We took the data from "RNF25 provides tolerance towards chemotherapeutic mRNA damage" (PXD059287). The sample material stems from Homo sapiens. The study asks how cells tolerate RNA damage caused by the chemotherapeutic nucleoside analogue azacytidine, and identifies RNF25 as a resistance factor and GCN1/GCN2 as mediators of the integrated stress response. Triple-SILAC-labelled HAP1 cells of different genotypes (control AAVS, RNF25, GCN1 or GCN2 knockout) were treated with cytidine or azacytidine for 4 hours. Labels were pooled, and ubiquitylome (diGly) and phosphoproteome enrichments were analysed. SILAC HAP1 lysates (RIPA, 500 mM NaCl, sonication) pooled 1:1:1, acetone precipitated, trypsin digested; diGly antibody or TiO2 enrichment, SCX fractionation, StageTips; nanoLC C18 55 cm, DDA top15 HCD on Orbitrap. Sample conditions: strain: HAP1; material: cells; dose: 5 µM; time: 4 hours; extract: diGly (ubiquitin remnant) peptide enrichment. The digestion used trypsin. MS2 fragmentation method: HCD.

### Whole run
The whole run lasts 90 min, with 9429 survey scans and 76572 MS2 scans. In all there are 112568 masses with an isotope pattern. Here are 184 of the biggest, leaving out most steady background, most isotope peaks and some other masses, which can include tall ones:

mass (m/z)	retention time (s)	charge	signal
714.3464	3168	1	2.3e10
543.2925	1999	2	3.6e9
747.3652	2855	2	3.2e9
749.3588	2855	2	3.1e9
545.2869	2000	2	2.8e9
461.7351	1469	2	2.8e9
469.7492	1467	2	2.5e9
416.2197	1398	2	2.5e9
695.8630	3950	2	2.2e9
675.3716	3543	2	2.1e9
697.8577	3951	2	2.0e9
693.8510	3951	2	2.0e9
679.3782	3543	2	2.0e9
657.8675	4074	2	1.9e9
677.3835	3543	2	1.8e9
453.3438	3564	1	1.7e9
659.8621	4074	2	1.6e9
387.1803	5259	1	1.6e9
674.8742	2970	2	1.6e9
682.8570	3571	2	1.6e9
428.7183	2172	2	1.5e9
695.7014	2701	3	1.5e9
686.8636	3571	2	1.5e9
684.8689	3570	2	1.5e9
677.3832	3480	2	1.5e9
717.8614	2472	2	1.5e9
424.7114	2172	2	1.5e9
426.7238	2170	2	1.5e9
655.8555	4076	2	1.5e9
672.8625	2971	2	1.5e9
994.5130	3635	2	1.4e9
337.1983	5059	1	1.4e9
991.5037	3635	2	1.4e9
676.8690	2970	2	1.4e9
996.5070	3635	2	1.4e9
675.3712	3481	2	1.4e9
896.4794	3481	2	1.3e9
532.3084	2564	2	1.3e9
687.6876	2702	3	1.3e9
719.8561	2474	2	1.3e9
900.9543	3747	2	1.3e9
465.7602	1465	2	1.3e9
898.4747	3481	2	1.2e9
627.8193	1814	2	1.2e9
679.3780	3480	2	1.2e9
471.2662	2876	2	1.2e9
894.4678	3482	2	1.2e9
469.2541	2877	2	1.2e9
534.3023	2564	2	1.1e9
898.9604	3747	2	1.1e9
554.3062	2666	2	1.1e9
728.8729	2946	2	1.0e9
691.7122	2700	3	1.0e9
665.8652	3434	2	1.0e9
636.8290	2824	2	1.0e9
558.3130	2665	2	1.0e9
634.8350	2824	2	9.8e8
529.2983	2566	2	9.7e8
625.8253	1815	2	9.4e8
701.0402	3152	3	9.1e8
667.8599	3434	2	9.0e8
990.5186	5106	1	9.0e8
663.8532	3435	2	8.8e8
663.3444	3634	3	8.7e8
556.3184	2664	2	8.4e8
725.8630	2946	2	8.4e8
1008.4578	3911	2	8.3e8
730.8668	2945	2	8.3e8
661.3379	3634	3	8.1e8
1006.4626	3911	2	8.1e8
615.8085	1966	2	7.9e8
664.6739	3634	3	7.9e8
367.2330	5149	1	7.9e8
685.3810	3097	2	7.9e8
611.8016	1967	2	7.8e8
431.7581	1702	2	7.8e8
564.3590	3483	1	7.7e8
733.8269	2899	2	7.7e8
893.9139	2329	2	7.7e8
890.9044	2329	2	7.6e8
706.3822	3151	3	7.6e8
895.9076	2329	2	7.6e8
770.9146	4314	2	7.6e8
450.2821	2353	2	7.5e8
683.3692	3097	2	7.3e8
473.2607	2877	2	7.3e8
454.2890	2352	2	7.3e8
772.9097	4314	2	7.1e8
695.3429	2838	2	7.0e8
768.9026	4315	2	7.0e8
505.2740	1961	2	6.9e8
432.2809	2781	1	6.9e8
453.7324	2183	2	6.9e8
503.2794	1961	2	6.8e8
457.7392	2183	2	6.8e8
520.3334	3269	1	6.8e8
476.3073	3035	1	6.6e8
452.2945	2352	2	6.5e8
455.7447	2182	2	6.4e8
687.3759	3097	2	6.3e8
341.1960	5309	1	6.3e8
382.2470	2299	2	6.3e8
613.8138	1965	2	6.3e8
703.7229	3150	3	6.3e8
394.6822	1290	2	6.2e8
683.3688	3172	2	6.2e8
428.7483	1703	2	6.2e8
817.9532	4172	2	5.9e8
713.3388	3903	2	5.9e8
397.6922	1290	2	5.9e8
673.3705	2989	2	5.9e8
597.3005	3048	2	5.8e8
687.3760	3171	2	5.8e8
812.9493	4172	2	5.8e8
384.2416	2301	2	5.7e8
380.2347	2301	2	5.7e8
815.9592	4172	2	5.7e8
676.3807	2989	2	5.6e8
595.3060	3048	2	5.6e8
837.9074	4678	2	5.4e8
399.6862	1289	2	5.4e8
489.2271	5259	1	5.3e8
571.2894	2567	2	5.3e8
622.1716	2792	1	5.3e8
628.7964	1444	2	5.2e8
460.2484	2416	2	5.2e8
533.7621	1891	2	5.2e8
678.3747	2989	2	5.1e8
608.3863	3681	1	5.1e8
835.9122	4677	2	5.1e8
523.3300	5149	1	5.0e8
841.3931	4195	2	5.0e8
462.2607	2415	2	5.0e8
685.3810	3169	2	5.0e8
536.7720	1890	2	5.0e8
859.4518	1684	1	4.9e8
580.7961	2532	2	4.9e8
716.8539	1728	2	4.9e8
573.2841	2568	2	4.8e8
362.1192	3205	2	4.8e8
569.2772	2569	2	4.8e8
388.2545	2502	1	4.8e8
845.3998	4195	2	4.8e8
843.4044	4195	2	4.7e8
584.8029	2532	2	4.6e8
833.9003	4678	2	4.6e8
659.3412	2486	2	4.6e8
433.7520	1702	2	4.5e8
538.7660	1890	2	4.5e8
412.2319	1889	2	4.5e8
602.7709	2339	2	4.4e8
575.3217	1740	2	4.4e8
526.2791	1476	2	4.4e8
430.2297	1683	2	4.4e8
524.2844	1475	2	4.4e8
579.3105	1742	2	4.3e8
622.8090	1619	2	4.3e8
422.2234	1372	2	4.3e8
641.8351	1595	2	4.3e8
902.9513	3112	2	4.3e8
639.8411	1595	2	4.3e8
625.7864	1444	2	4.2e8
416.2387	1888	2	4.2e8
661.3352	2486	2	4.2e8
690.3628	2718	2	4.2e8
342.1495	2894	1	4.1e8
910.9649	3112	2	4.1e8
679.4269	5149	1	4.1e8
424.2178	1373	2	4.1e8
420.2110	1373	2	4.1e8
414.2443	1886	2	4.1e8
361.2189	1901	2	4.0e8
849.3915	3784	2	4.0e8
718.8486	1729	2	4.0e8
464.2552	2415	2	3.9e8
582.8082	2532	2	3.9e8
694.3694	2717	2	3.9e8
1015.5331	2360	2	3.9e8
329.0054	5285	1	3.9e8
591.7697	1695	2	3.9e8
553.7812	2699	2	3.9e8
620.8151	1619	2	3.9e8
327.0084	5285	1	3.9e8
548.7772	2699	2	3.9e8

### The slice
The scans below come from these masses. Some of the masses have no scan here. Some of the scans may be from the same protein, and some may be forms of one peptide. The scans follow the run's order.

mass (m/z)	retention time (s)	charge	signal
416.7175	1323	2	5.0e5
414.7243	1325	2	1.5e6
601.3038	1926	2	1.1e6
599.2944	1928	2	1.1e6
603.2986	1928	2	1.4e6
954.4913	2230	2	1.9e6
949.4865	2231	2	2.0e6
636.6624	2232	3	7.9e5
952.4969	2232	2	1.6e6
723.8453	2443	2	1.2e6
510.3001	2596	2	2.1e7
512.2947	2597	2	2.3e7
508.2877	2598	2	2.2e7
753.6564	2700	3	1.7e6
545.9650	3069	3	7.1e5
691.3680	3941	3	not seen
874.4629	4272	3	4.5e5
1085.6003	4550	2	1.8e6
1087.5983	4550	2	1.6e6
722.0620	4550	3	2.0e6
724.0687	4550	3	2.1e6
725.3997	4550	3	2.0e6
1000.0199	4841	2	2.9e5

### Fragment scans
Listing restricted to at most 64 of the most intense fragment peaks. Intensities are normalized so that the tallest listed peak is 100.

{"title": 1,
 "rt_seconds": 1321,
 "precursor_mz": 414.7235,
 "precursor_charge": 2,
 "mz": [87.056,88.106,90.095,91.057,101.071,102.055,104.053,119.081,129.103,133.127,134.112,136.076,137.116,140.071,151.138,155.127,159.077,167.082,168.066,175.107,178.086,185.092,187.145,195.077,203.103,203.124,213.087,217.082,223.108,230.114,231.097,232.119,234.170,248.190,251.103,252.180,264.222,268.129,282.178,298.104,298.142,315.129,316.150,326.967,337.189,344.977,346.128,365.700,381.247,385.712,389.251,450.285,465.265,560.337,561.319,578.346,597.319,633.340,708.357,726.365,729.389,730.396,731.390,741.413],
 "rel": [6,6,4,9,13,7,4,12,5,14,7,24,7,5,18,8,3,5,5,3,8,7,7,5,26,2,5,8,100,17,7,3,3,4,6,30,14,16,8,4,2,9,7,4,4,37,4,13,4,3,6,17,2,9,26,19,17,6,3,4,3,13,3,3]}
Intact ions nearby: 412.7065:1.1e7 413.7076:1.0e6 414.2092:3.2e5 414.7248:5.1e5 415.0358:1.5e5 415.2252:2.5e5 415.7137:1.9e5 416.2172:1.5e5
Suggested sequence: SYQGELK[Label:2H(4)] (almost certain)
Ions assigned:
- 223.108: a2
- 561.319: y5-NH3
- 136.076: imm(Y)
- 578.346: y5
- 151.138: y1
- 450.285: y4
- 133.127: y1-H2O
- 264.222: y2
- 101.071: imm(Q)
- 560.337: y5-H2O
- 315.129: int QGE
- 134.112: y1-NH3
- 102.055: imm(E)
- 251.103: b2
- 741.413: y6

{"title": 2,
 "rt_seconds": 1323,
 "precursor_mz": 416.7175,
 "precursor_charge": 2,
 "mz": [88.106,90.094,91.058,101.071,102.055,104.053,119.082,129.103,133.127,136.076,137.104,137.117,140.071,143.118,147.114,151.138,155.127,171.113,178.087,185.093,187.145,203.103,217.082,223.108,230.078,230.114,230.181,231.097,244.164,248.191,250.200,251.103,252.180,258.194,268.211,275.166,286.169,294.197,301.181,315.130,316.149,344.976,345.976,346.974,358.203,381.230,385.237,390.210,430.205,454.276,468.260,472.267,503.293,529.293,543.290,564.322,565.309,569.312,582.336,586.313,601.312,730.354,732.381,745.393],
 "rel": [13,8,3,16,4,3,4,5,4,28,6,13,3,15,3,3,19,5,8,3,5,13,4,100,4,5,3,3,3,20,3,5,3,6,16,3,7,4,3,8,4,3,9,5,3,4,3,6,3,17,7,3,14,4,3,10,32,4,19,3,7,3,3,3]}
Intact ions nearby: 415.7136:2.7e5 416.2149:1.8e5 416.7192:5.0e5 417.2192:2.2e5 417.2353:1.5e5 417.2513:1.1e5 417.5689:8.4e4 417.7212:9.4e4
Relative to scan 1, this peptide measures about 3.99 Da heavier. The peaks in common include scan 1's b2. Moved by the same mass: scan 1's y1 to 155.127, y2 to 268.211, y4 to 454.276, y5 to 582.336, y6 to 745.393.
Suggested sequence: SYQGELK[Label:13C(6)15N(2)] (almost certain)
Ions assigned:
- 223.108: a2
- 565.309: y5-NH3
- 136.076: imm(Y)
- 155.127: y1
- 582.336: y5
- 454.276: y4
- 101.071: imm(Q)
- 268.211: y2
- 137.117: y1-H2O
- 564.322: y5-H2O
- 315.130: int QGE
- 251.103: b2
- 102.055: imm(E)
- 745.393: y6
- 250.200: y2-H2O

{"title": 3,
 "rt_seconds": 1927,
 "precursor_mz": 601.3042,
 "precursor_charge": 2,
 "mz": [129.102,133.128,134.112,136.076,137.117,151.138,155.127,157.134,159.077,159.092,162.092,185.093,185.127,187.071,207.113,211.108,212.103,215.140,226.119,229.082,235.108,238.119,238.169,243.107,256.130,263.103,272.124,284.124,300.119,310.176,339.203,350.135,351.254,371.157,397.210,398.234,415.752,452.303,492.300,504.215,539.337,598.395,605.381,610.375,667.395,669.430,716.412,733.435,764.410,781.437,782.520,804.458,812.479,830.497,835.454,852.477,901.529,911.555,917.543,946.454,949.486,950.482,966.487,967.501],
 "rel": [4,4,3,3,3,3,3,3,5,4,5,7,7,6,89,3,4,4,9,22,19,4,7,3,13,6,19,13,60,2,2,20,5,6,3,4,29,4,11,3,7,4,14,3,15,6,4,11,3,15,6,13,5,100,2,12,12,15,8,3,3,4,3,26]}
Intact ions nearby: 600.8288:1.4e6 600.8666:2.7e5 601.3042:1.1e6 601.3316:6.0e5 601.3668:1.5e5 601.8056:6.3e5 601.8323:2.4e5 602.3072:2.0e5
Suggested sequence: SFDANGASTLSK[Label:2H(4)] (almost certain)
Ions assigned:
- 207.113: a2
- 967.501: y10
- 350.135: b3
- 235.108: b2
- 781.437: y8
- 667.395: y7
- 852.477: y9
- 238.169: y2
- 539.337: y5
- 351.254: y3
- 950.482: y10-NH3
- 133.128: y1-H2O
- 452.303: y4
- 610.375: y6
- 151.138: y1
- 949.486: y10-H2O
- 764.410: y8-NH3
- 243.107: int ANG
- 134.112: y1-NH3
- 835.454: y9-NH3

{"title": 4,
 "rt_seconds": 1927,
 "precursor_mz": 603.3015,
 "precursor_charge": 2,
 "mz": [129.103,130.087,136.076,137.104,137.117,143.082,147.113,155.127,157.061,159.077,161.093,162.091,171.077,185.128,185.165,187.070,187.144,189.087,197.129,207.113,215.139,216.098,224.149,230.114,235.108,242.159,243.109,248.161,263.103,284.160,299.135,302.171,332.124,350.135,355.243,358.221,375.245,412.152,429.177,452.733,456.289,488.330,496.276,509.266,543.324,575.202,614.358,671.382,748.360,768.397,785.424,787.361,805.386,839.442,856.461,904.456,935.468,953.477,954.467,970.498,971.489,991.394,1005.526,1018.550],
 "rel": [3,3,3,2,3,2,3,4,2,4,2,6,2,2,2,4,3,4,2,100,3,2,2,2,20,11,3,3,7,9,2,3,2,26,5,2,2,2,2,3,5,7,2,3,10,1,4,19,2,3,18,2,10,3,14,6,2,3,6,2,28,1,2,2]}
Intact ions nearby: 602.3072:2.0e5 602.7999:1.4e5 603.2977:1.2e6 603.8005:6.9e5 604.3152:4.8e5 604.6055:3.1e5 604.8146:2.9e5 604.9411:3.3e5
Against scan 3, the neutral mass is about 3.99 Da heavier. Recurring here: that scan's b2 and b3. Shifted by that mass: scan 3's y1 to 155.127, y2 to 242.159, y3 to 355.243, y4 to 456.289, y5 to 543.324.
Suggested sequence: SFDANGASTLSK[Label:13C(6)15N(2)] (almost certain)
Ions assigned:
- 207.113: a2
- 971.489: y10
- 350.135: b3
- 235.108: b2
- 671.382: y7
- 785.424: y8
- 856.461: y9
- 242.159: y2
- 543.324: y5
- 284.160: int STL-H2O
- 263.103: int FD
- 954.467: y10-NH3
- 355.243: y3
- 456.289: y4
- 187.070: int DA
- 189.087: int ST
- 155.127: y1
- 614.358: y6
- 159.077: int AS
- 137.117: y1-H2O
- 243.109: int ANG
- 302.171: int STL
- 953.477: y10-H2O
- 215.139: int TL
- 187.144: int TL-CO
- 839.442: y9-NH3
- 768.397: y8-NH3
- 171.077: int ST-H2O
- 161.093: int ST-CO
- 224.149: y2-H2O
- 197.129: int TL-H2O
- 332.124: b3-H2O
- 216.098: int GAS

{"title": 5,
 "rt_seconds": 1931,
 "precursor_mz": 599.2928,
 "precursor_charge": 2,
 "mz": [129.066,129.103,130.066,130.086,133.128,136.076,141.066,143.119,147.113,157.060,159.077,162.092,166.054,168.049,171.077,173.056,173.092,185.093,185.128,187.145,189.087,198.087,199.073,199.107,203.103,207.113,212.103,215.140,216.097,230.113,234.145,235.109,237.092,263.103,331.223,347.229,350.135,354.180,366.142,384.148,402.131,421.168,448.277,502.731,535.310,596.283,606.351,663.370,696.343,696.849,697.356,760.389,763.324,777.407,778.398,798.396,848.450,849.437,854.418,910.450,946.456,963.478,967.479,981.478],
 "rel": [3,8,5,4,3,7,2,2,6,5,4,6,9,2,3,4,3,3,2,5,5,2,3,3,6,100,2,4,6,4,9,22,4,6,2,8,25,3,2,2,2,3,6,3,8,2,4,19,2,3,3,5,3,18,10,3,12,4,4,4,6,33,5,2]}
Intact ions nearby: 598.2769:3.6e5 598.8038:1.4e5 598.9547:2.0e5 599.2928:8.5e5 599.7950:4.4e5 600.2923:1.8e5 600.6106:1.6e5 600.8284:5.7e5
Against scan 3, the neutral mass is about 4.02 Da lighter. Shared peaks include that scan's b2 and b3. Shifted by that mass: that scan's y1 to 147.113, y2 to 234.145, y3 to 347.229, y4 to 448.277, y5 to 535.310.
Suggested sequence: SFDANGASTLSK (almost certain)
Ions assigned:
- 207.113: a2
- 963.478: y10
- 350.135: b3
- 235.109: b2
- 663.370: y7
- 777.407: y8
- 848.450: y9
- 234.145: y2
- 129.103: y1-H2O
- 535.310: y5
- 347.229: y3
- 216.097: int GAS
- 263.103: int FD
- 147.113: y1
- 448.277: y4
- 946.456: y10-NH3
- 189.087: int ST
- 187.145: int TL-CO
- 760.389: y8-NH3
- 215.140: int TL
- 606.351: y6
- 130.086: y1-NH3
- 159.077: int AS
- 171.077: int ST-H2O
- 129.066: int GA
- 421.168: b4
- 198.087: int GAS-H2O
- 141.066: int AS-H2O

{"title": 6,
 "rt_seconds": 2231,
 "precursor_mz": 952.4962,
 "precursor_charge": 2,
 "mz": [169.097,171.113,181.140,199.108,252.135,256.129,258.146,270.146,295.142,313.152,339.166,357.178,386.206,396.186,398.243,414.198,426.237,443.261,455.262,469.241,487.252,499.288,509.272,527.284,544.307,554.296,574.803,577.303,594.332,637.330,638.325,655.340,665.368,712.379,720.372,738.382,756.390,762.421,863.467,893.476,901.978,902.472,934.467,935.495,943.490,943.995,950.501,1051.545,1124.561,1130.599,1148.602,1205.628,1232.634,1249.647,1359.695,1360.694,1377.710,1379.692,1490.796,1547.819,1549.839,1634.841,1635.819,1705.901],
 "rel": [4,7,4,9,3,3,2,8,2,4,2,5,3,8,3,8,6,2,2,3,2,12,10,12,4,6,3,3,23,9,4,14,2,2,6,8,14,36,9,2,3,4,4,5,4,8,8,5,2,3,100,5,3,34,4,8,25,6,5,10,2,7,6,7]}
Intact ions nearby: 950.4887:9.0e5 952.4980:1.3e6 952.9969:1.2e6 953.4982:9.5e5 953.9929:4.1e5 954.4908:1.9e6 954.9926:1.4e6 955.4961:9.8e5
Suggested sequence: TPASGLQTPTSTPAPGSATR[Label:13C(6)] (almost certain)
Ions assigned:
- 1148.602: y12
- 762.421: y8
- 1249.647: y13
- 1377.710: y14
- 594.332: y6
- 655.340: b7
- 756.390: b8
- 527.284: b6
- 499.288: a6
- 509.272: b6-H2O
- 1547.819: y16
- 199.108: b2
- 637.330: b7-H2O
- 863.467: y9
- 270.146: b3
- 950.501: y10
- 396.186: b5-H2O
- 738.382: b8-H2O
- 943.995: precursor-H2O 2+ isotope
- 1360.694: y14-NH3
- 414.198: b5
- 171.113: a2
- 1705.901: y18
- 1634.841: y17
- 554.296: int PASGLQ
- 426.237: int PASGL
- 1490.796: y15
- 357.178: b4
- 1051.545: y11
- 1359.695: y14-H2O
- 169.097: int PA
- 313.152: int PASG
- 902.472: y19 2+ isotope
- 943.490: precursor-H2O 2+
- 181.140: y1
- 256.129: int PAS
- 1130.599: y12-H2O
- 386.206: a5
- 252.135: b3-H2O
- 901.978: y19 2+
- 574.803: y12 2+
- 1232.634: y13-NH3
- 577.303: y6-NH3
- 258.146: int SGL
- 1124.561: b12-H2O
- 339.166: b4-H2O
- 665.368: y7

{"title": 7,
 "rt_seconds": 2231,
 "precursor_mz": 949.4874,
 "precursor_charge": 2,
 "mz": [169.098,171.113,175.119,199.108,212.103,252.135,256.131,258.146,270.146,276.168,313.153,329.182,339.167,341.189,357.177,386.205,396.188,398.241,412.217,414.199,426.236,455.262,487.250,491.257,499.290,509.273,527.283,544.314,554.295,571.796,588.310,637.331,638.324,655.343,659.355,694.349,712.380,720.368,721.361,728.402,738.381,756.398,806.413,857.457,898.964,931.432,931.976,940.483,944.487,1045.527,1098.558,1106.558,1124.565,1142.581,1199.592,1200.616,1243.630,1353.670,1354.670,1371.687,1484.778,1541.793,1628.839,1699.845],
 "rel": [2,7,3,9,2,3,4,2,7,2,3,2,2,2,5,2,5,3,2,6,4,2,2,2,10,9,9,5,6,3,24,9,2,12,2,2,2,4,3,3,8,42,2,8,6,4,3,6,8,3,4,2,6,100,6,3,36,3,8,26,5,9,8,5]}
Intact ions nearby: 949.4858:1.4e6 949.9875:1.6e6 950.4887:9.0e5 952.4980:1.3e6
Compared with scan 6, this peptide measures about 6.02 Da lighter. Shared peaks include that scan's b2, b3, b4, b5, b6, b7 and b8. Shifted by that mass: scan 6's y1 to 175.119, y6 to 588.310, y7 to 659.355, y9 to 857.457, y10 to 944.487.
Suggested sequence: TPASGLQTPTSTPAPGSATR (almost certain)
Ions assigned:
- 1142.581: b12
- 756.398: b8
- 1243.630: y13
- 1371.687: y14
- 588.310: y6
- 655.343: b7
- 499.290: a6
- 1541.793: y16
- 199.108: b2
- 527.283: b6
- 637.331: b7-H2O
- 509.273: b6-H2O
- 738.381: b8-H2O
- 857.457: y9
- 944.487: y10
- 1354.670: y14-NH3
- 1628.839: y17
- 171.113: a2
- 270.146: b3
- 940.483: precursor-H2O 2+
- 554.295: int PASGLQ
- 414.199: b5
- 1124.565: b12-H2O
- 898.964: y19 2+
- 1699.845: y18
- 1484.778: y15
- 357.177: b4
- 396.188: b5-H2O
- 256.131: int PAS
- 426.236: int PASGL
- 1045.527: y11
- 313.153: int PASG
- 252.135: b3-H2O
- 175.119: y1
- 571.796: y12 2+
- 1353.670: y14-H2O
- 386.205: a5
- 491.257: y5
- 659.355: y7
- 638.324: b7-NH3
- 169.098: int PA
- 339.167: b4-H2O
- 806.413: y17-NH3 2+
- 276.168: y2
- 329.182: a4
- 258.146: int SGL

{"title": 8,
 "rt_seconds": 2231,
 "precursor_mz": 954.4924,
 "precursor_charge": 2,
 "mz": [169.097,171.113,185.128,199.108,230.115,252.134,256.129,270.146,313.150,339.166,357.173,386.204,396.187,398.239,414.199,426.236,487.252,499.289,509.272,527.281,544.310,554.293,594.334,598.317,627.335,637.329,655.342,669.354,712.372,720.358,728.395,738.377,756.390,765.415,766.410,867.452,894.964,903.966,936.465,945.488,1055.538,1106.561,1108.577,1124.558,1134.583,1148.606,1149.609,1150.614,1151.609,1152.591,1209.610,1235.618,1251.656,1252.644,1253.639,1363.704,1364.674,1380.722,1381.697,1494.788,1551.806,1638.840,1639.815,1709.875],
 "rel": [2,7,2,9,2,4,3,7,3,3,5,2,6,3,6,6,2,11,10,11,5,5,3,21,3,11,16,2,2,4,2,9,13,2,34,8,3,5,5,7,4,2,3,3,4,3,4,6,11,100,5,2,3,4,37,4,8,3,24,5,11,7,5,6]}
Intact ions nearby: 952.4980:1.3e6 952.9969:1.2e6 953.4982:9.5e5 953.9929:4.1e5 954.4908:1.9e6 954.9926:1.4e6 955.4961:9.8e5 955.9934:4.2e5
Relative to scan 7, this peptide measures about 10.01 Da heavier. Shared peaks include that scan's b2, b3, b5, b6, b7 and b8. Shifted by that mass: that scan's y1 to 185.128, y6 to 598.317, y7 to 669.354, y9 to 867.452, y11 to 1055.538.
Suggested sequence: TPASGLQTPTSTPAPGSATR[Label:13C(6)15N(4)] (almost certain)
Ions assigned:
- 1152.591: y12
- 1253.639: y13
- 766.410: y8
- 1381.697: y14
- 598.317: y6
- 655.342: b7
- 756.390: b8
- 1551.806: y16
- 527.281: b6
- 499.289: a6
- 637.329: b7-H2O
- 509.272: b6-H2O
- 199.108: b2
- 738.377: b8-H2O
- 1364.674: y14-NH3
- 867.452: y9
- 270.146: b3
- 171.113: a2
- 945.488: precursor-H2O 2+
- 1638.840: y17
- 414.199: b5
- 396.187: b5-H2O
- 1709.875: y18
- 426.236: y4-H2O
- 554.293: int PASGLQ
- 1494.788: y15
- 903.966: y19 2+
- 1134.583: y12-H2O
- 1055.538: y11
- 252.134: b3-H2O
- 313.150: int PASG
- 339.166: b4-H2O
- 1124.558: b12-H2O
- 894.964: y19-H2O 2+
- 256.129: int PAS
- 728.395: a8
- 669.354: y7
- 185.128: y1
- 1235.618: y13-H2O
- 230.115: int QT
- 386.204: a5
- 169.097: int PA

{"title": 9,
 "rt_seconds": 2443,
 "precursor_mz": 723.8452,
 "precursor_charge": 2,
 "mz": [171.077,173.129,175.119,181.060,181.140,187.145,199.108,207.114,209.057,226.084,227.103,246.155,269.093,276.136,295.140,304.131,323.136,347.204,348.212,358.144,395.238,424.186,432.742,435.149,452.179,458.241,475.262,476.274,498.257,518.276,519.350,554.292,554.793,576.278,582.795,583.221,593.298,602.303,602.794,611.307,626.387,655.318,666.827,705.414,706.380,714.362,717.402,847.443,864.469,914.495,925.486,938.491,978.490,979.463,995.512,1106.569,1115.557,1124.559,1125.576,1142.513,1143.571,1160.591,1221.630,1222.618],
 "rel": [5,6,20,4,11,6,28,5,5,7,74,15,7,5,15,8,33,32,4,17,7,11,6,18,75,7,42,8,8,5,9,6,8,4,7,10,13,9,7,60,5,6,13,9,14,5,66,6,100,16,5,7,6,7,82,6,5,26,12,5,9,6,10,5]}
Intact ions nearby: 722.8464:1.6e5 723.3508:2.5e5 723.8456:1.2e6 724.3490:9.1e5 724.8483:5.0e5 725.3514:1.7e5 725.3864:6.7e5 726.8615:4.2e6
Suggested sequence: [Gln->pyro-Glu]-QNPEMFK[GG]QTAR (almost certain)
Ions assigned:
- 864.469: y6
- 995.512: y7
- 452.179: b4
- 227.103: int PE
- 717.402: y5
- 611.307: y9 2+
- 475.262: y4
- 323.136: b3
- 347.204: y3
- 199.108: int PE-CO
- 1124.559: y8
- 175.119: y1
- 435.149: b4-NH3
- 358.144: int PEM
- 295.140: a3
- 246.155: y2
- 424.186: a4
- 583.221: b5
- 602.303: y9-H2O 2+
- 498.257: y7 2+
- 226.084: b2
- 458.241: y4-NH3
- 602.794: y9-NH3 2+
- 432.742: y6 2+
- 847.443: y6-NH3
- 978.490: y7-NH3
- 209.057: b2-NH3
- 518.276: int FK[GG]Q

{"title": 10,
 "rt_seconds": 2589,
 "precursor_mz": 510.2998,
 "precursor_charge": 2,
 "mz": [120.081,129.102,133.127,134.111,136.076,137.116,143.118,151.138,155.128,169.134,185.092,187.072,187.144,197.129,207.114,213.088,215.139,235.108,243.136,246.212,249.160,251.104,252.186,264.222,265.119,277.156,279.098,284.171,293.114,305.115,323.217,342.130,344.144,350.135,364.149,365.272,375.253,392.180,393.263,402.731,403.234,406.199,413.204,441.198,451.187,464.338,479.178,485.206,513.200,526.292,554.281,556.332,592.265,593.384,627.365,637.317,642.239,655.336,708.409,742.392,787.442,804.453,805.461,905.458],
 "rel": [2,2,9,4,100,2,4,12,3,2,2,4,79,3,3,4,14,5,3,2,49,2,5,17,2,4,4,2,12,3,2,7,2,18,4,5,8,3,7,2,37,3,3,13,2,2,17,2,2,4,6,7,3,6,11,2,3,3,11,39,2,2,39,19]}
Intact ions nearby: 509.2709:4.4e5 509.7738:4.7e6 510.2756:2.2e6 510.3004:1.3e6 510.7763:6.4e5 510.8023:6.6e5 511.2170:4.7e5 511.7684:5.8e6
Suggested sequence: TLPDEVLTK[Label:2H(4)] (almost certain)
Ions assigned:
- 187.144: a2
- 805.461: y7
- 403.234: y7 2+
- 215.139: b2
- 441.198: int PDEV
- 151.138: y1
- 708.409: y6
- 133.127: y1-H2O
- 342.130: int PDE
- 554.281: int PDEVL
- 593.384: y5
- 365.272: y3
- 252.186: y2
- 134.111: y1-NH3
- 197.129: b2-H2O
- 655.336: b6
- 344.144: int DEV
- 464.338: y4
- 637.317: b6-H2O

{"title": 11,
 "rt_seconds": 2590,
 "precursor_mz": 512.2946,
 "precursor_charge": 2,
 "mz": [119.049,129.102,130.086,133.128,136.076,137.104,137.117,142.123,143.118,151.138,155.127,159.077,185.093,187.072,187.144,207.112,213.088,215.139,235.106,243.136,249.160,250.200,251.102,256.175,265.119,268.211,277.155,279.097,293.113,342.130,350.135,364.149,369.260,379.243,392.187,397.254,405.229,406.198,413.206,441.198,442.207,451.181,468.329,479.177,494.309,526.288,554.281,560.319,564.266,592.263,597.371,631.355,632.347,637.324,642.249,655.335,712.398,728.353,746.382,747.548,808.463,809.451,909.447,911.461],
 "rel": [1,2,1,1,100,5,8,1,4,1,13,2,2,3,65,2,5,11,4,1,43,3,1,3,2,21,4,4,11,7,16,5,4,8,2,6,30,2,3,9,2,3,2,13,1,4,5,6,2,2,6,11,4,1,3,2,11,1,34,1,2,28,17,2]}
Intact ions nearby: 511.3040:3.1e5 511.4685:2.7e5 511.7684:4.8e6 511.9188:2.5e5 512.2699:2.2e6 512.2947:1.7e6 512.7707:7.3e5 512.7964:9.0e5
Against scan 10, the neutral mass is about 3.99 Da heavier. Recurring here: scan 10's b2 and b6. Moved by the same mass: scan 10's y1 to 155.127, y2 to 256.175, y3 to 369.260, y4 to 468.329, y5 to 597.371.
Suggested sequence: TLPDEVLTK[Label:13C(6)15N(2)] (almost certain)
Ions assigned:
- 187.144: a2
- 405.229: y7 2+
- 809.451: y7
- 155.127: y1
- 215.139: b2
- 712.398: y6
- 441.198: int PDEV
- 137.117: y1-H2O
- 342.130: int PDE
- 597.371: y5
- 554.281: int PDEVL
- 369.260: y3
- 256.175: y2
- 468.329: y4
- 655.335: b6
- 637.324: b6-H2O

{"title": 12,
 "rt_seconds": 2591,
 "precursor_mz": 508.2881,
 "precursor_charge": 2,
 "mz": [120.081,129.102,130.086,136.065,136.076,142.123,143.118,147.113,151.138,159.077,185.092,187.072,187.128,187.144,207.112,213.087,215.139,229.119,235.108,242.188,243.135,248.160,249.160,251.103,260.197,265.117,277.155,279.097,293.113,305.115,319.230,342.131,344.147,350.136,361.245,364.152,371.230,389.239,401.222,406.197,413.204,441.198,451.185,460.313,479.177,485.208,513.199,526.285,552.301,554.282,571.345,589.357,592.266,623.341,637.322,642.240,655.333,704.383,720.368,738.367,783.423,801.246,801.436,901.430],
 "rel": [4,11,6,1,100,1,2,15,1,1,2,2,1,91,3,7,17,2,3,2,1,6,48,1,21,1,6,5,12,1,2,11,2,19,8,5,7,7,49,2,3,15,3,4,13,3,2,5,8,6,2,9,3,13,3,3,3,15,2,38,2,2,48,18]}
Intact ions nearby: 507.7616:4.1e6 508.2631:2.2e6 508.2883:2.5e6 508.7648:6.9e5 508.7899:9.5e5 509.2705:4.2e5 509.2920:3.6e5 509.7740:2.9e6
Relative to scan 10, the neutral mass is about 4.02 Da lighter. The peaks in common include that scan's b2 and b6. Moved by the same mass: that scan's y1 to 147.113, y2 to 248.160, y3 to 361.245, y4 to 460.313, y5 to 589.357.
Suggested sequence: TLPDEVLTK (almost certain)
Ions assigned:
- 187.144: a2
- 401.222: y7 2+
- 801.436: y7
- 215.139: b2
- 147.113: y1
- 704.383: y6
- 441.198: int PDEV
- 129.102: y1-H2O
- 342.131: int PDE
- 589.357: y5
- 361.245: y3
- 554.282: int PDEVL
- 248.160: y2
- 130.086: y1-NH3
- 460.313: y4
- 637.322: b6-H2O
- 655.333: b6
- 344.147: int DEV
- 783.423: y7-H2O
- 571.345: y5-H2O
Likely also present: LYDAYELK/2 at m/z 507.76, with y2 260.197, b2 277.155, y3 389.239, y4 552.301, y5 623.341, y6 738.367, y7 901.430

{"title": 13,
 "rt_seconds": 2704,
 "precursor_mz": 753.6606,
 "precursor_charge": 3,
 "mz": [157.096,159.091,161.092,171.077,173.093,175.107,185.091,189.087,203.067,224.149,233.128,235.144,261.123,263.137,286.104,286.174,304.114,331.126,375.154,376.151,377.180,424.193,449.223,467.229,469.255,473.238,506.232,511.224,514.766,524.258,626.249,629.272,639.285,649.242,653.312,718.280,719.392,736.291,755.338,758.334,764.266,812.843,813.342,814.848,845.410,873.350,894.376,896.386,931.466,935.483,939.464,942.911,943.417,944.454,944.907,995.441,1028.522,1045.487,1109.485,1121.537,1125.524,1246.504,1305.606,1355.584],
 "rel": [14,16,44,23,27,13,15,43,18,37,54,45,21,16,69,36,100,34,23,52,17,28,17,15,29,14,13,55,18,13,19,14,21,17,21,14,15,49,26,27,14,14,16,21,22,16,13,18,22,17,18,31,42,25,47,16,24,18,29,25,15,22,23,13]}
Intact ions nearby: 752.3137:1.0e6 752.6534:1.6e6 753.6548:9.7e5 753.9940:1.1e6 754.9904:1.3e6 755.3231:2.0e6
Suggested sequence: TSDAPYDSADDWSEHISSSGK[Label:2H(4)] (almost certain)
Ions assigned:
- 304.114: b3
- 286.104: b3-H2O
- 376.151: int PYD
- 161.092: a2
- 189.087: b2
- 943.417: y17 2+ isotope
- 942.911: y17 2+
- 469.255: y5
- 755.338: y14 2+
- 1121.537: y10
- 171.077: b2-H2O
- 375.154: b4
- 935.483: y9
- 649.242: int PYDSAD
- 813.342: y15 2+ isotope
- 159.091: imm(W)
- 719.392: y7
- 812.843: y15 2+
- 894.376: y16 2+

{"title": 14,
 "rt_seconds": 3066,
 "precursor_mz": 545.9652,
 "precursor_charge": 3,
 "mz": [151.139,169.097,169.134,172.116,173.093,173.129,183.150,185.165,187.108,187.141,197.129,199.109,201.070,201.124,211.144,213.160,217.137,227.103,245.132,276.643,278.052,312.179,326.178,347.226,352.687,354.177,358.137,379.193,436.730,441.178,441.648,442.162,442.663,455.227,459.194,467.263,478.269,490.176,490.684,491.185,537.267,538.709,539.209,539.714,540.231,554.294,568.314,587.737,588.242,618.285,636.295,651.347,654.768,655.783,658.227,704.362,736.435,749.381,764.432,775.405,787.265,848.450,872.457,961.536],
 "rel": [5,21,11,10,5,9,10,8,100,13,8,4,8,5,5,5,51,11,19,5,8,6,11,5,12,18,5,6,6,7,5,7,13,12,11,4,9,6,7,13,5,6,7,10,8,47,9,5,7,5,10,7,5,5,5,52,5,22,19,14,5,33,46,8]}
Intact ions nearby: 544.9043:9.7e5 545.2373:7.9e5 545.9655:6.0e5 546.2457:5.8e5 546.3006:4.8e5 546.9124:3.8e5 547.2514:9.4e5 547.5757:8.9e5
Suggested sequence: DK[GG]PVPLPAPEMTVK (almost certain)
Ions assigned:
- 704.362: y6
- 554.294: b4
- 872.457: y8
- 764.432: b6
- 775.405: y7
- 352.687: y6 2+
- 455.227: b3
- 326.178: b5 2+
- 459.194: int PEMT
- 478.269: y4
- 651.347: b5
- 436.730: y8 2+
- 736.435: a6
- 537.267: b4-NH3
- 347.226: y3

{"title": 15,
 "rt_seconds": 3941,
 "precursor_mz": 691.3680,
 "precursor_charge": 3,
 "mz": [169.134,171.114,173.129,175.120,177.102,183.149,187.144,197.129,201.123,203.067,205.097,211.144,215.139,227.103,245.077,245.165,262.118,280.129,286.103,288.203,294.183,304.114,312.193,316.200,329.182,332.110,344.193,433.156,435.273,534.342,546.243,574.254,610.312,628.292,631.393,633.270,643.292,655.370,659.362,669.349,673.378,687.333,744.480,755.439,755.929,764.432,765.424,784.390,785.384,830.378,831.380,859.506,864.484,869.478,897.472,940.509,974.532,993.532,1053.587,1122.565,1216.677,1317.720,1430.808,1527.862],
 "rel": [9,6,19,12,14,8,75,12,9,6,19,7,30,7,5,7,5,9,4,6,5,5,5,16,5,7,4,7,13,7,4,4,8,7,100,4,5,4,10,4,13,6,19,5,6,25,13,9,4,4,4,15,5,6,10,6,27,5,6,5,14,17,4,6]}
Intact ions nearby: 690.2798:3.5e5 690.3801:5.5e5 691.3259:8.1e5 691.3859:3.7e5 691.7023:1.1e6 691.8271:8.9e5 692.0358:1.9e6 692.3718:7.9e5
Suggested sequence: unidentified

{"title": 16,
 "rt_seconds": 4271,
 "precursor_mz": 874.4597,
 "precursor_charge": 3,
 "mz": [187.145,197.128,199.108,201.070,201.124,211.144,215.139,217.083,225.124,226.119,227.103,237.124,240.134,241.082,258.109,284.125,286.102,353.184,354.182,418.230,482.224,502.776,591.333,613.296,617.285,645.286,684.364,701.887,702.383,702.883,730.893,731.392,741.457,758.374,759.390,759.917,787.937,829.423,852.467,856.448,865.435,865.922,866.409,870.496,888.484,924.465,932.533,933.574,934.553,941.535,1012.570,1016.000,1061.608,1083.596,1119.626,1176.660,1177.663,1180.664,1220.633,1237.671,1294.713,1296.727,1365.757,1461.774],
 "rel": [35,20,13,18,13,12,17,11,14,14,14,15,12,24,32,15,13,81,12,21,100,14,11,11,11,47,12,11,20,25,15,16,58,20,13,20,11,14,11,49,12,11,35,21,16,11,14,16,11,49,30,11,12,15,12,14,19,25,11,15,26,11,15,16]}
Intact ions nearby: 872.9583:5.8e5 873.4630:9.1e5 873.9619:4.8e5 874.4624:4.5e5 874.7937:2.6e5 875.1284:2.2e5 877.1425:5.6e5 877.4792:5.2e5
Suggested sequence: [Gln->pyro-Glu]-QLQEYLAQGK[GG]AGGPAAAEPLLAAEK (almost certain)
Ions assigned:
- 482.224: b4
- 353.184: b3
- 741.457: y7
- 941.535: y9
- 645.286: b5
- 258.109: int QE
- 1012.570: y10
- 1294.713: y14
- 1180.664: y12
- 418.230: y4
- 870.496: y8
- 758.374: b6
- 197.128: a2
- 888.484: y18-NH3 2+
- 1083.596: y11
- 1237.671: y13
- 1365.757: y15
- 226.119: int GPA
- 829.423: b7
- 227.103: int EP
- 225.124: b2
- 199.108: int EP-CO
- 240.134: int PAA
- 211.144: int PL
- 1220.633: y13-NH3

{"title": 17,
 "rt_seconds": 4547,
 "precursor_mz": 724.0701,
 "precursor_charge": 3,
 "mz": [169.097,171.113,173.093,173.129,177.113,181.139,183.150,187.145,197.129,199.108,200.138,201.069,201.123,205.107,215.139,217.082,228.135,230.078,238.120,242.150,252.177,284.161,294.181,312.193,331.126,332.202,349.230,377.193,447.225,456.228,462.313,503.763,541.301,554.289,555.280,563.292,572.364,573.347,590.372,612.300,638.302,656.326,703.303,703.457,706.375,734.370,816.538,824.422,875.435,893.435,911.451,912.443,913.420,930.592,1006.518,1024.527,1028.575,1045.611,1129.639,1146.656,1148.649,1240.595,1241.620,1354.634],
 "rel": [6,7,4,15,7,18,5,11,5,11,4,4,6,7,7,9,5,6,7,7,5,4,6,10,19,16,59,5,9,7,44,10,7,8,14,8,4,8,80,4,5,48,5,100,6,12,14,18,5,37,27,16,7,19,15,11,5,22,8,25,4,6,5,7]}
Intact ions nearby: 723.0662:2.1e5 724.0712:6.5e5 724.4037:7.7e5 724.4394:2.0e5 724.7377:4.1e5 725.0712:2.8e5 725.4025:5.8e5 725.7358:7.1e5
Suggested sequence: TPLTQDPASITDNLLQLPAR[Label:13C(6)] (highly likely)
Ions assigned:
- 703.457: y6
- 590.372: y5
- 349.230: y3
- 656.326: b6
- 462.313: y4
- 893.435: b9-H2O
- 911.451: b9
- 1146.656: y10
- 1045.611: y9
- 930.592: y8
- 331.126: int TDN
- 181.139: y1
- 824.422: b8
- 332.202: y3-NH3
- 173.129: int SI-CO
- 1006.518: b10-H2O
- 555.280: int PLTQD
- 816.538: y7
- 199.108: b2
- 1024.527: b10
- 187.145: int LT-CO
- 312.193: b3
- 217.082: int TD
- 573.347: y5-NH3
- 1129.639: y10-NH3
- 1354.634: b13
- 541.301: b5
- 171.113: a2
- 215.139: int LT
- 242.150: int LQ
- 230.078: int DN
- 201.123: int SI
- 1240.595: b12
- 169.097: int PA
- 294.181: b3-H2O
- 1028.575: y9-NH3
- 197.129: int LT-H2O
- 252.177: y2
- 228.135: int NL
- 200.138: int NL-CO

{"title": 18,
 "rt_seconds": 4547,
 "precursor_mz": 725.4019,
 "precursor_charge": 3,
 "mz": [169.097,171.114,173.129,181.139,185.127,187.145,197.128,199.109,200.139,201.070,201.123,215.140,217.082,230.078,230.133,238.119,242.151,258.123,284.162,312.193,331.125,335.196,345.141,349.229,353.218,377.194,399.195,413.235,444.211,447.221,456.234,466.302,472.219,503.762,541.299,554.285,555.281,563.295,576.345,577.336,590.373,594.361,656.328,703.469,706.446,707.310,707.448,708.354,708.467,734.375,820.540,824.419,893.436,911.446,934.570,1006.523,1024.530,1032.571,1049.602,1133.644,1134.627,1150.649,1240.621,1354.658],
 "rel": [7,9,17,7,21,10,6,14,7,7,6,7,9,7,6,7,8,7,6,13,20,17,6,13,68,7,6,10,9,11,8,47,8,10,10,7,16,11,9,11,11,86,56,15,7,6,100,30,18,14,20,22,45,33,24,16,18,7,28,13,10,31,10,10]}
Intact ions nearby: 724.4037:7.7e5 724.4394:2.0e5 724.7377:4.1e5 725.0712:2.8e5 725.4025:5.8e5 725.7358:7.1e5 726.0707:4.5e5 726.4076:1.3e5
Relative to scan 17, the neutral mass is about 4.00 Da heavier. The peaks in common include scan 17's b3, b5, b6, b8, b9, b10, b12 and b13. Moved by the same mass: scan 17's y3 to 353.218, y4 to 466.302, y5 to 594.361, y6 to 707.448, y7 to 820.540.
Suggested sequence: TPLTQDPASITDNLLQLPAR[Label:13C(6)15N(4)] (highly likely)
Ions assigned:
- 707.448: y6
- 594.361: y5
- 353.218: y3
- 656.328: b6
- 466.302: y4
- 893.436: b9-H2O
- 911.446: b9
- 1150.649: y10
- 1049.602: y9
- 934.570: y8
- 824.419: b8
- 185.127: y1
- 820.540: y7
- 331.125: int TDN
- 1024.530: b10
- 173.129: int SI-CO
- 555.281: int PLTQD
- 1006.523: b10-H2O
- 199.109: b2
- 312.193: b3
- 577.336: y5-NH3
- 187.145: int LT-CO
- 413.235: b4
- 541.299: b5
- 1240.621: b12
- 1354.658: b13
- 171.114: a2
- 217.082: int TD
- 444.211: int ITDN
- 242.151: int LQ
- 215.140: int LT
- 169.097: int PA
- 230.078: int DN
- 1032.571: y9-NH3
- 345.141: int TQD
- 201.123: int SI
- 197.128: int LT-H2O

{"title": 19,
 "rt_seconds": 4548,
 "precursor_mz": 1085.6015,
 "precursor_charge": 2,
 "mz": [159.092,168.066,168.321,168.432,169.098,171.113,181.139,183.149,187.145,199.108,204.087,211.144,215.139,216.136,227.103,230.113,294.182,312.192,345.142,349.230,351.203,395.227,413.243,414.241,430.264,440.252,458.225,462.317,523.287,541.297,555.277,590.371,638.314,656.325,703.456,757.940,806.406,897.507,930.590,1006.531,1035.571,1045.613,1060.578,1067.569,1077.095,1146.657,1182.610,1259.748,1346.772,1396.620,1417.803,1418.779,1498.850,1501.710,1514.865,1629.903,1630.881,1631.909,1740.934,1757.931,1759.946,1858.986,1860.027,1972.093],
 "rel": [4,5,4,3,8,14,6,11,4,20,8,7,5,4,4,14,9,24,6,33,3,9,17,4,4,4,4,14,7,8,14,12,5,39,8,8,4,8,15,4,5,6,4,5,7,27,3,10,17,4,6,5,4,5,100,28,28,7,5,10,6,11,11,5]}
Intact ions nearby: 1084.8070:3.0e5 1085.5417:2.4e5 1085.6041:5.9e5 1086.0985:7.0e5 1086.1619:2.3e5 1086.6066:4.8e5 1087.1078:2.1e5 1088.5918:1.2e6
Same neutral mass as scan 17, at another charge and at about the same time. The peaks in common include that scan's y1, y3, y4, y5, y6, y8, y9 and y10.
Suggested sequence: TPLTQDPASITDNLLQLPAR[Label:13C(6)] (almost certain)
Ions assigned:
- 1514.865: y14
- 656.325: b6
- 349.230: y3
- 1629.903: y15
- 1146.657: y10
- 312.192: b3
- 199.108: b2
- 1346.772: y12
- 413.243: b4
- 930.590: y8
- 462.317: y4
- 555.277: int PLTQD
- 230.113: int TQ
- 171.113: a2
- 590.371: y5
- 1858.986: y17
- 183.149: int PL-CO
- 1757.931: y16
- 1259.748: y11
- 294.182: b3-H2O
- 395.227: b4-H2O
- 541.297: b5
- 169.098: int PA
- 703.456: y6
- 757.940: y14 2+
- 211.144: int PL
- 1077.095: precursor-NH3 2+
- 523.287: b5-H2O
- 345.142: int TQD
- 181.139: y1
- 1417.803: y13
- 1045.613: y9
- 1740.934: y16-NH3
- 638.314: b6-H2O
- 1972.093: y18
- 215.139: int LT
- 458.225: int LTQD
- 806.406: b8-H2O
- 1006.531: b10-H2O
- 187.145: int LT-CO
- 440.252: int PLTQ

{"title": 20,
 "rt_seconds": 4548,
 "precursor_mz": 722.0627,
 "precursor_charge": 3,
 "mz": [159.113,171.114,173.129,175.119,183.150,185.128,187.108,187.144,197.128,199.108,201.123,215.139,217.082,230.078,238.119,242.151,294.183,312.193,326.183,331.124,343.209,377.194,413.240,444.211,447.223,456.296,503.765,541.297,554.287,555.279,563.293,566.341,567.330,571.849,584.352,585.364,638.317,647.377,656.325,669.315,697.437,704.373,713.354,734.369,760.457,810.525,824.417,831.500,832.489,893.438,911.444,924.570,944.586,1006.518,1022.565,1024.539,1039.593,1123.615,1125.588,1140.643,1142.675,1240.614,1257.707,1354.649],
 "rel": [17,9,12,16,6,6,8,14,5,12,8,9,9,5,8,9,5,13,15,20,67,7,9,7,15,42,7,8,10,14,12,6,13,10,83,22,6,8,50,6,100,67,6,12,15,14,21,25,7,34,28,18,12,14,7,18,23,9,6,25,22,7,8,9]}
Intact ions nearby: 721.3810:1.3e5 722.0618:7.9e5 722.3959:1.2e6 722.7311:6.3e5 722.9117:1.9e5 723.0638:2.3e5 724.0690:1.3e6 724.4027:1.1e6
Relative to scan 19, the neutral mass is about 6.02 Da lighter. Shared peaks include scan 19's b2, b3, b4, b5 and b6. Moved by the same mass: scan 19's y1 to 175.119, y3 to 343.209, y4 to 456.296, y5 to 584.352, y6 to 697.437.
Suggested sequence: TPLTQDPASITDNLLQLPAR (almost certain)
Ions assigned:
- 697.437: y6
- 584.352: y5
- 343.209: y3
- 656.325: b6
- 456.296: y4
- 893.438: b9-H2O
- 911.444: b9
- 1140.643: y10
- 1039.593: y9
- 824.417: b8
- 331.124: int TDN
- 924.570: y8
- 1024.539: b10
- 175.119: y1
- 326.183: y3-NH3
- 1006.518: b10-H2O
- 555.279: int PLTQD
- 810.525: y7
- 187.144: int LT-CO
- 312.193: b3
- 567.330: y5-NH3
- 173.129: int SI-CO
- 199.108: b2
- 215.139: int LT
- 1354.649: b13
- 1123.615: y10-NH3
- 242.151: int LQ
- 413.240: b4
- 217.082: int TD
- 171.114: a2
- 201.123: int SI
- 541.297: b5
- 1022.565: y9-NH3
- 444.211: int ITDN
- 1240.614: b12
- 638.317: b6-H2O
- 1125.588: b11
- 230.078: int DN
- 197.128: int LT-H2O
- 294.183: b3-H2O

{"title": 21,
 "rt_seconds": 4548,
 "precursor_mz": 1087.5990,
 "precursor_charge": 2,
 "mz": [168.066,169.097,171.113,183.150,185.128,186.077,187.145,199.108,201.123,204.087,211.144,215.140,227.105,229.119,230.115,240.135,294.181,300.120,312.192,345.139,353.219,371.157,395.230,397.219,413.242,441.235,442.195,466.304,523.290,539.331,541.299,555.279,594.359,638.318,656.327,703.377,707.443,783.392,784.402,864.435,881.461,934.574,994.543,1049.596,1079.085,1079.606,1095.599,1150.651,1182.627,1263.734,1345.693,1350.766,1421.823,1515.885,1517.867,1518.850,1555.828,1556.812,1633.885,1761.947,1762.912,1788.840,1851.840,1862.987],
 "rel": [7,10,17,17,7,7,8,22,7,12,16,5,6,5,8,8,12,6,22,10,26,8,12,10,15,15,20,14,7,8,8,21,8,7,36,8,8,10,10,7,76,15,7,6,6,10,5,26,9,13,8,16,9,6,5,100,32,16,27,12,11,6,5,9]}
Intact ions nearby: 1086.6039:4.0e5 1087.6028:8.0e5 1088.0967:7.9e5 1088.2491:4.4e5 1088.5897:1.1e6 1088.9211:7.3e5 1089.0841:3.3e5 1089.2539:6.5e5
Same neutral mass as scan 18, in a different charge state and at about the same time. The peaks in common include scan 18's y1, y3, y4, y5, y6, y8, y9 and y10.
Suggested sequence: TPLTQDPASITDNLLQLPAR[Label:13C(6)15N(4)] (highly likely)
Ions assigned:
- 1518.850: y14
- 656.327: b6
- 1633.885: y15
- 353.219: y3
- 1150.651: y10
- 199.108: b2
- 312.192: b3
- 555.279: int PLTQD
- 442.195: int TQDP
- 171.113: a2
- 183.150: int PL-CO
- 211.144: int PL
- 1350.766: y12
- 934.574: y8
- 413.242: b4
- 466.304: y4
- 1263.734: y11
- 1761.947: y16
- 395.230: b4-H2O
- 294.181: b3-H2O
- 345.139: int TQD
- 169.097: int PA
- 1862.987: y17
- 371.157: int DPAS
- 230.115: int TQ
- 187.145: int LT-CO
- 594.359: y5
- 707.443: y6
- 541.299: b5
- 185.128: y1
- 523.290: b5-H2O
- 201.123: int SI
- 638.318: b6-H2O
- 1049.596: y9
- 1079.085: precursor-NH3 2+
- 215.140: int LT

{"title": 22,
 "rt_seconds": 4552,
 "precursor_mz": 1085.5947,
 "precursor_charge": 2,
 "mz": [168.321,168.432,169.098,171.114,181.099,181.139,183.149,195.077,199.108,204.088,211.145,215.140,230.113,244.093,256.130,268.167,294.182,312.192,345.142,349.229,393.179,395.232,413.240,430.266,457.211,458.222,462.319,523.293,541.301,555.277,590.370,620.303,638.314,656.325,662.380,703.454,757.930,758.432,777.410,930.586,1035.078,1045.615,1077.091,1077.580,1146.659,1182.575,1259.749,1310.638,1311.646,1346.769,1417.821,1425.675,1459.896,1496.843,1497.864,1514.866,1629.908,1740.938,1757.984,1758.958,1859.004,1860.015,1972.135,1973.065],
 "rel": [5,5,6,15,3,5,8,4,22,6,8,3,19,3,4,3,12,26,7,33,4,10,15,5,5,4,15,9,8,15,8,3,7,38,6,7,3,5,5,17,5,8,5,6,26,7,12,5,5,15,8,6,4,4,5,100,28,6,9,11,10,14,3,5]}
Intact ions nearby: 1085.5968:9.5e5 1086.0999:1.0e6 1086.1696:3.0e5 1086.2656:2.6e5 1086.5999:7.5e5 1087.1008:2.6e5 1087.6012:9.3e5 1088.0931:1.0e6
Same precursor as scan 19 and at about the same time. The peaks in common include scan 19's y10, y11, y12, y13, y14, y14 2+, y15 and y17.
Suggested sequence: TPLTQDPASITDNLLQLPAR[Label:13C(6)] (almost certain)
Ions assigned:
- 1514.866: y14
- 656.325: b6
- 349.229: y3
- 1629.908: y15
- 1146.659: y10
- 312.192: b3
- 199.108: b2
- 230.113: int TQ
- 930.586: y8
- 413.240: b4
- 171.114: a2
- 1346.769: y12
- 462.319: y4
- 555.277: int PLTQD
- 1860.015: y17 isotope
- 1259.749: y11
- 294.182: b3-H2O
- 1859.004: y17
- 395.232: b4-H2O
- 523.293: b5-H2O
- 1045.615: y9
- 590.370: y5
- 541.301: b5
- 211.145: int PL
- 183.149: int PL-CO
- 1417.821: y13
- 345.142: int TQD
- 703.454: y6
- 638.314: b6-H2O
- 1740.938: y16-NH3
- 169.098: int PA
- 1035.078: y19 2+
- 1077.091: precursor-NH3 2+
- 181.139: y1
- 1497.864: y14-NH3
- 758.432: y14 2+ isotope
- 256.130: int PAS
- 1496.843: y14-H2O
- 244.093: int QD
- 757.930: y14 2+
- 181.099: b2-H2O
- 215.140: int LT

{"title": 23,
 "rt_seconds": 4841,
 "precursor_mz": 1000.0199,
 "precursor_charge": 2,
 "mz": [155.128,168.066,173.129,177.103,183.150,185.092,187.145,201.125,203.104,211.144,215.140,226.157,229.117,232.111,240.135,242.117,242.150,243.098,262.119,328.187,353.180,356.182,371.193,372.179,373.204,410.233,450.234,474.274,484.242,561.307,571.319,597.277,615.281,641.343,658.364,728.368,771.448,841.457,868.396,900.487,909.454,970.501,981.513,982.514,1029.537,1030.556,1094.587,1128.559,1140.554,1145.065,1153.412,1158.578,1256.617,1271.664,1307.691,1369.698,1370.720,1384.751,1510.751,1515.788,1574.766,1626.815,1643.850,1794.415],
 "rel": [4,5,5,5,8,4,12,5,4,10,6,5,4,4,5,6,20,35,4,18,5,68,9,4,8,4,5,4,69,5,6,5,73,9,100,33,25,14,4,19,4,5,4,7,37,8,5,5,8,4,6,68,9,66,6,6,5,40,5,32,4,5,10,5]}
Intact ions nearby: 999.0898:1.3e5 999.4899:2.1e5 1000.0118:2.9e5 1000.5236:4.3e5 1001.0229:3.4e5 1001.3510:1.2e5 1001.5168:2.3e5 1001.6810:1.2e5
Suggested sequence: [Acetyl]-AELQMLLEEEIPSGK[GG]R (almost certain)
Ions assigned:
- 658.364: y5
- 615.281: b5
- 484.242: b4
- 356.182: b3
- 1158.578: y9
- 1271.664: y10
- 1384.751: y11
- 1029.537: y8
- 243.098: b2
- 728.368: b6
- 1515.788: y12
- 771.448: y6
- 242.150: int LQ
- 900.487: y7
- 328.187: a3
- 841.457: b7
- 1643.850: y13
- 211.144: int IP
- 371.193: int ELQ
- 641.343: y5-NH3
- 183.150: int IP-CO
- 1140.554: y9-H2O
- 597.277: b5-H2O
- 1626.815: y13-NH3
- 970.501: b8
- 561.307: y4
- 353.180: int ELQ-H2O
- 372.179: int LEE
- 185.092: int PS
- 474.274: y3

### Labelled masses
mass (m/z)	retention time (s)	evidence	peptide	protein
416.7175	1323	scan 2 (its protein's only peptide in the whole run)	SYQGELK[Label:13C(6)15N(2)]	GFM1 (rests on one peptide)
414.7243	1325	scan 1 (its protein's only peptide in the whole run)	SYQGELK[Label:2H(4)]	GFM1 (rests on one peptide)
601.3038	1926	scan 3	SFDANGASTLSK[Label:2H(4)]	WAC
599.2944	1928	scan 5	SFDANGASTLSK	WAC
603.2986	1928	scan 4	SFDANGASTLSK[Label:13C(6)15N(2)]	WAC
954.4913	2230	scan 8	TPASGLQTPTSTPAPGSATR[Label:13C(6)15N(4)]	ESS2
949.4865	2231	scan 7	TPASGLQTPTSTPAPGSATR	ESS2
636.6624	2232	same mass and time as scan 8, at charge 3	TPASGLQTPTSTPAPGSATR[Label:13C(6)15N(4)]	ESS2
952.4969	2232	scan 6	TPASGLQTPTSTPAPGSATR[Label:13C(6)]	ESS2
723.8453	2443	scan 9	[Gln->pyro-Glu]-QNPEMFK[GG]QTAR	UBE2K
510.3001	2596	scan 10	TLPDEVLTK[Label:2H(4)]	API5
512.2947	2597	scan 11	TLPDEVLTK[Label:13C(6)15N(2)]	API5
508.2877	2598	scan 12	TLPDEVLTK	API5
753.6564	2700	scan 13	TSDAPYDSADDWSEHISSSGK[Label:2H(4)]	WAC
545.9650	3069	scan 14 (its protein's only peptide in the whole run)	DK[GG]PVPLPAPEMTVK	BRD8 (rests on one peptide)
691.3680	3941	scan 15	unassigned	-
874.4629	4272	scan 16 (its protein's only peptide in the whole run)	[Gln->pyro-Glu]-QLQEYLAQGK[GG]AGGPAAAEPLLAAEK	SFT2D3 (rests on one peptide)
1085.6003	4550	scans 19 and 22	TPLTQDPASITDNLLQLPAR[Label:13C(6)]	ESS2
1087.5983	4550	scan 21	TPLTQDPASITDNLLQLPAR[Label:13C(6)15N(4)]	ESS2
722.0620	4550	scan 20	TPLTQDPASITDNLLQLPAR	ESS2
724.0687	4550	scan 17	TPLTQDPASITDNLLQLPAR[Label:13C(6)]	ESS2
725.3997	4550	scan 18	TPLTQDPASITDNLLQLPAR[Label:13C(6)15N(4)]	ESS2
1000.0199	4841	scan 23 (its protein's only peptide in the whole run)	[Acetyl]-AELQMLLEEEIPSGK[GG]R	ABI1 (rests on one peptide)

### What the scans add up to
- Scans 3, 4, 5 and 13: 2 peptides of WW domain-containing adapter protein with coiled-coil (WAC, Q9BTA9). These scans cover residues 124-144 and 279-290 of its 647 residues.
- Scans 6, 7, 8, 17, 18, 19, 20, 21 and 22: 2 peptides of Splicing factor ESS-2 homolog (ESS2, Q96DF8). These scans cover residues 430-469 of its 476 residues.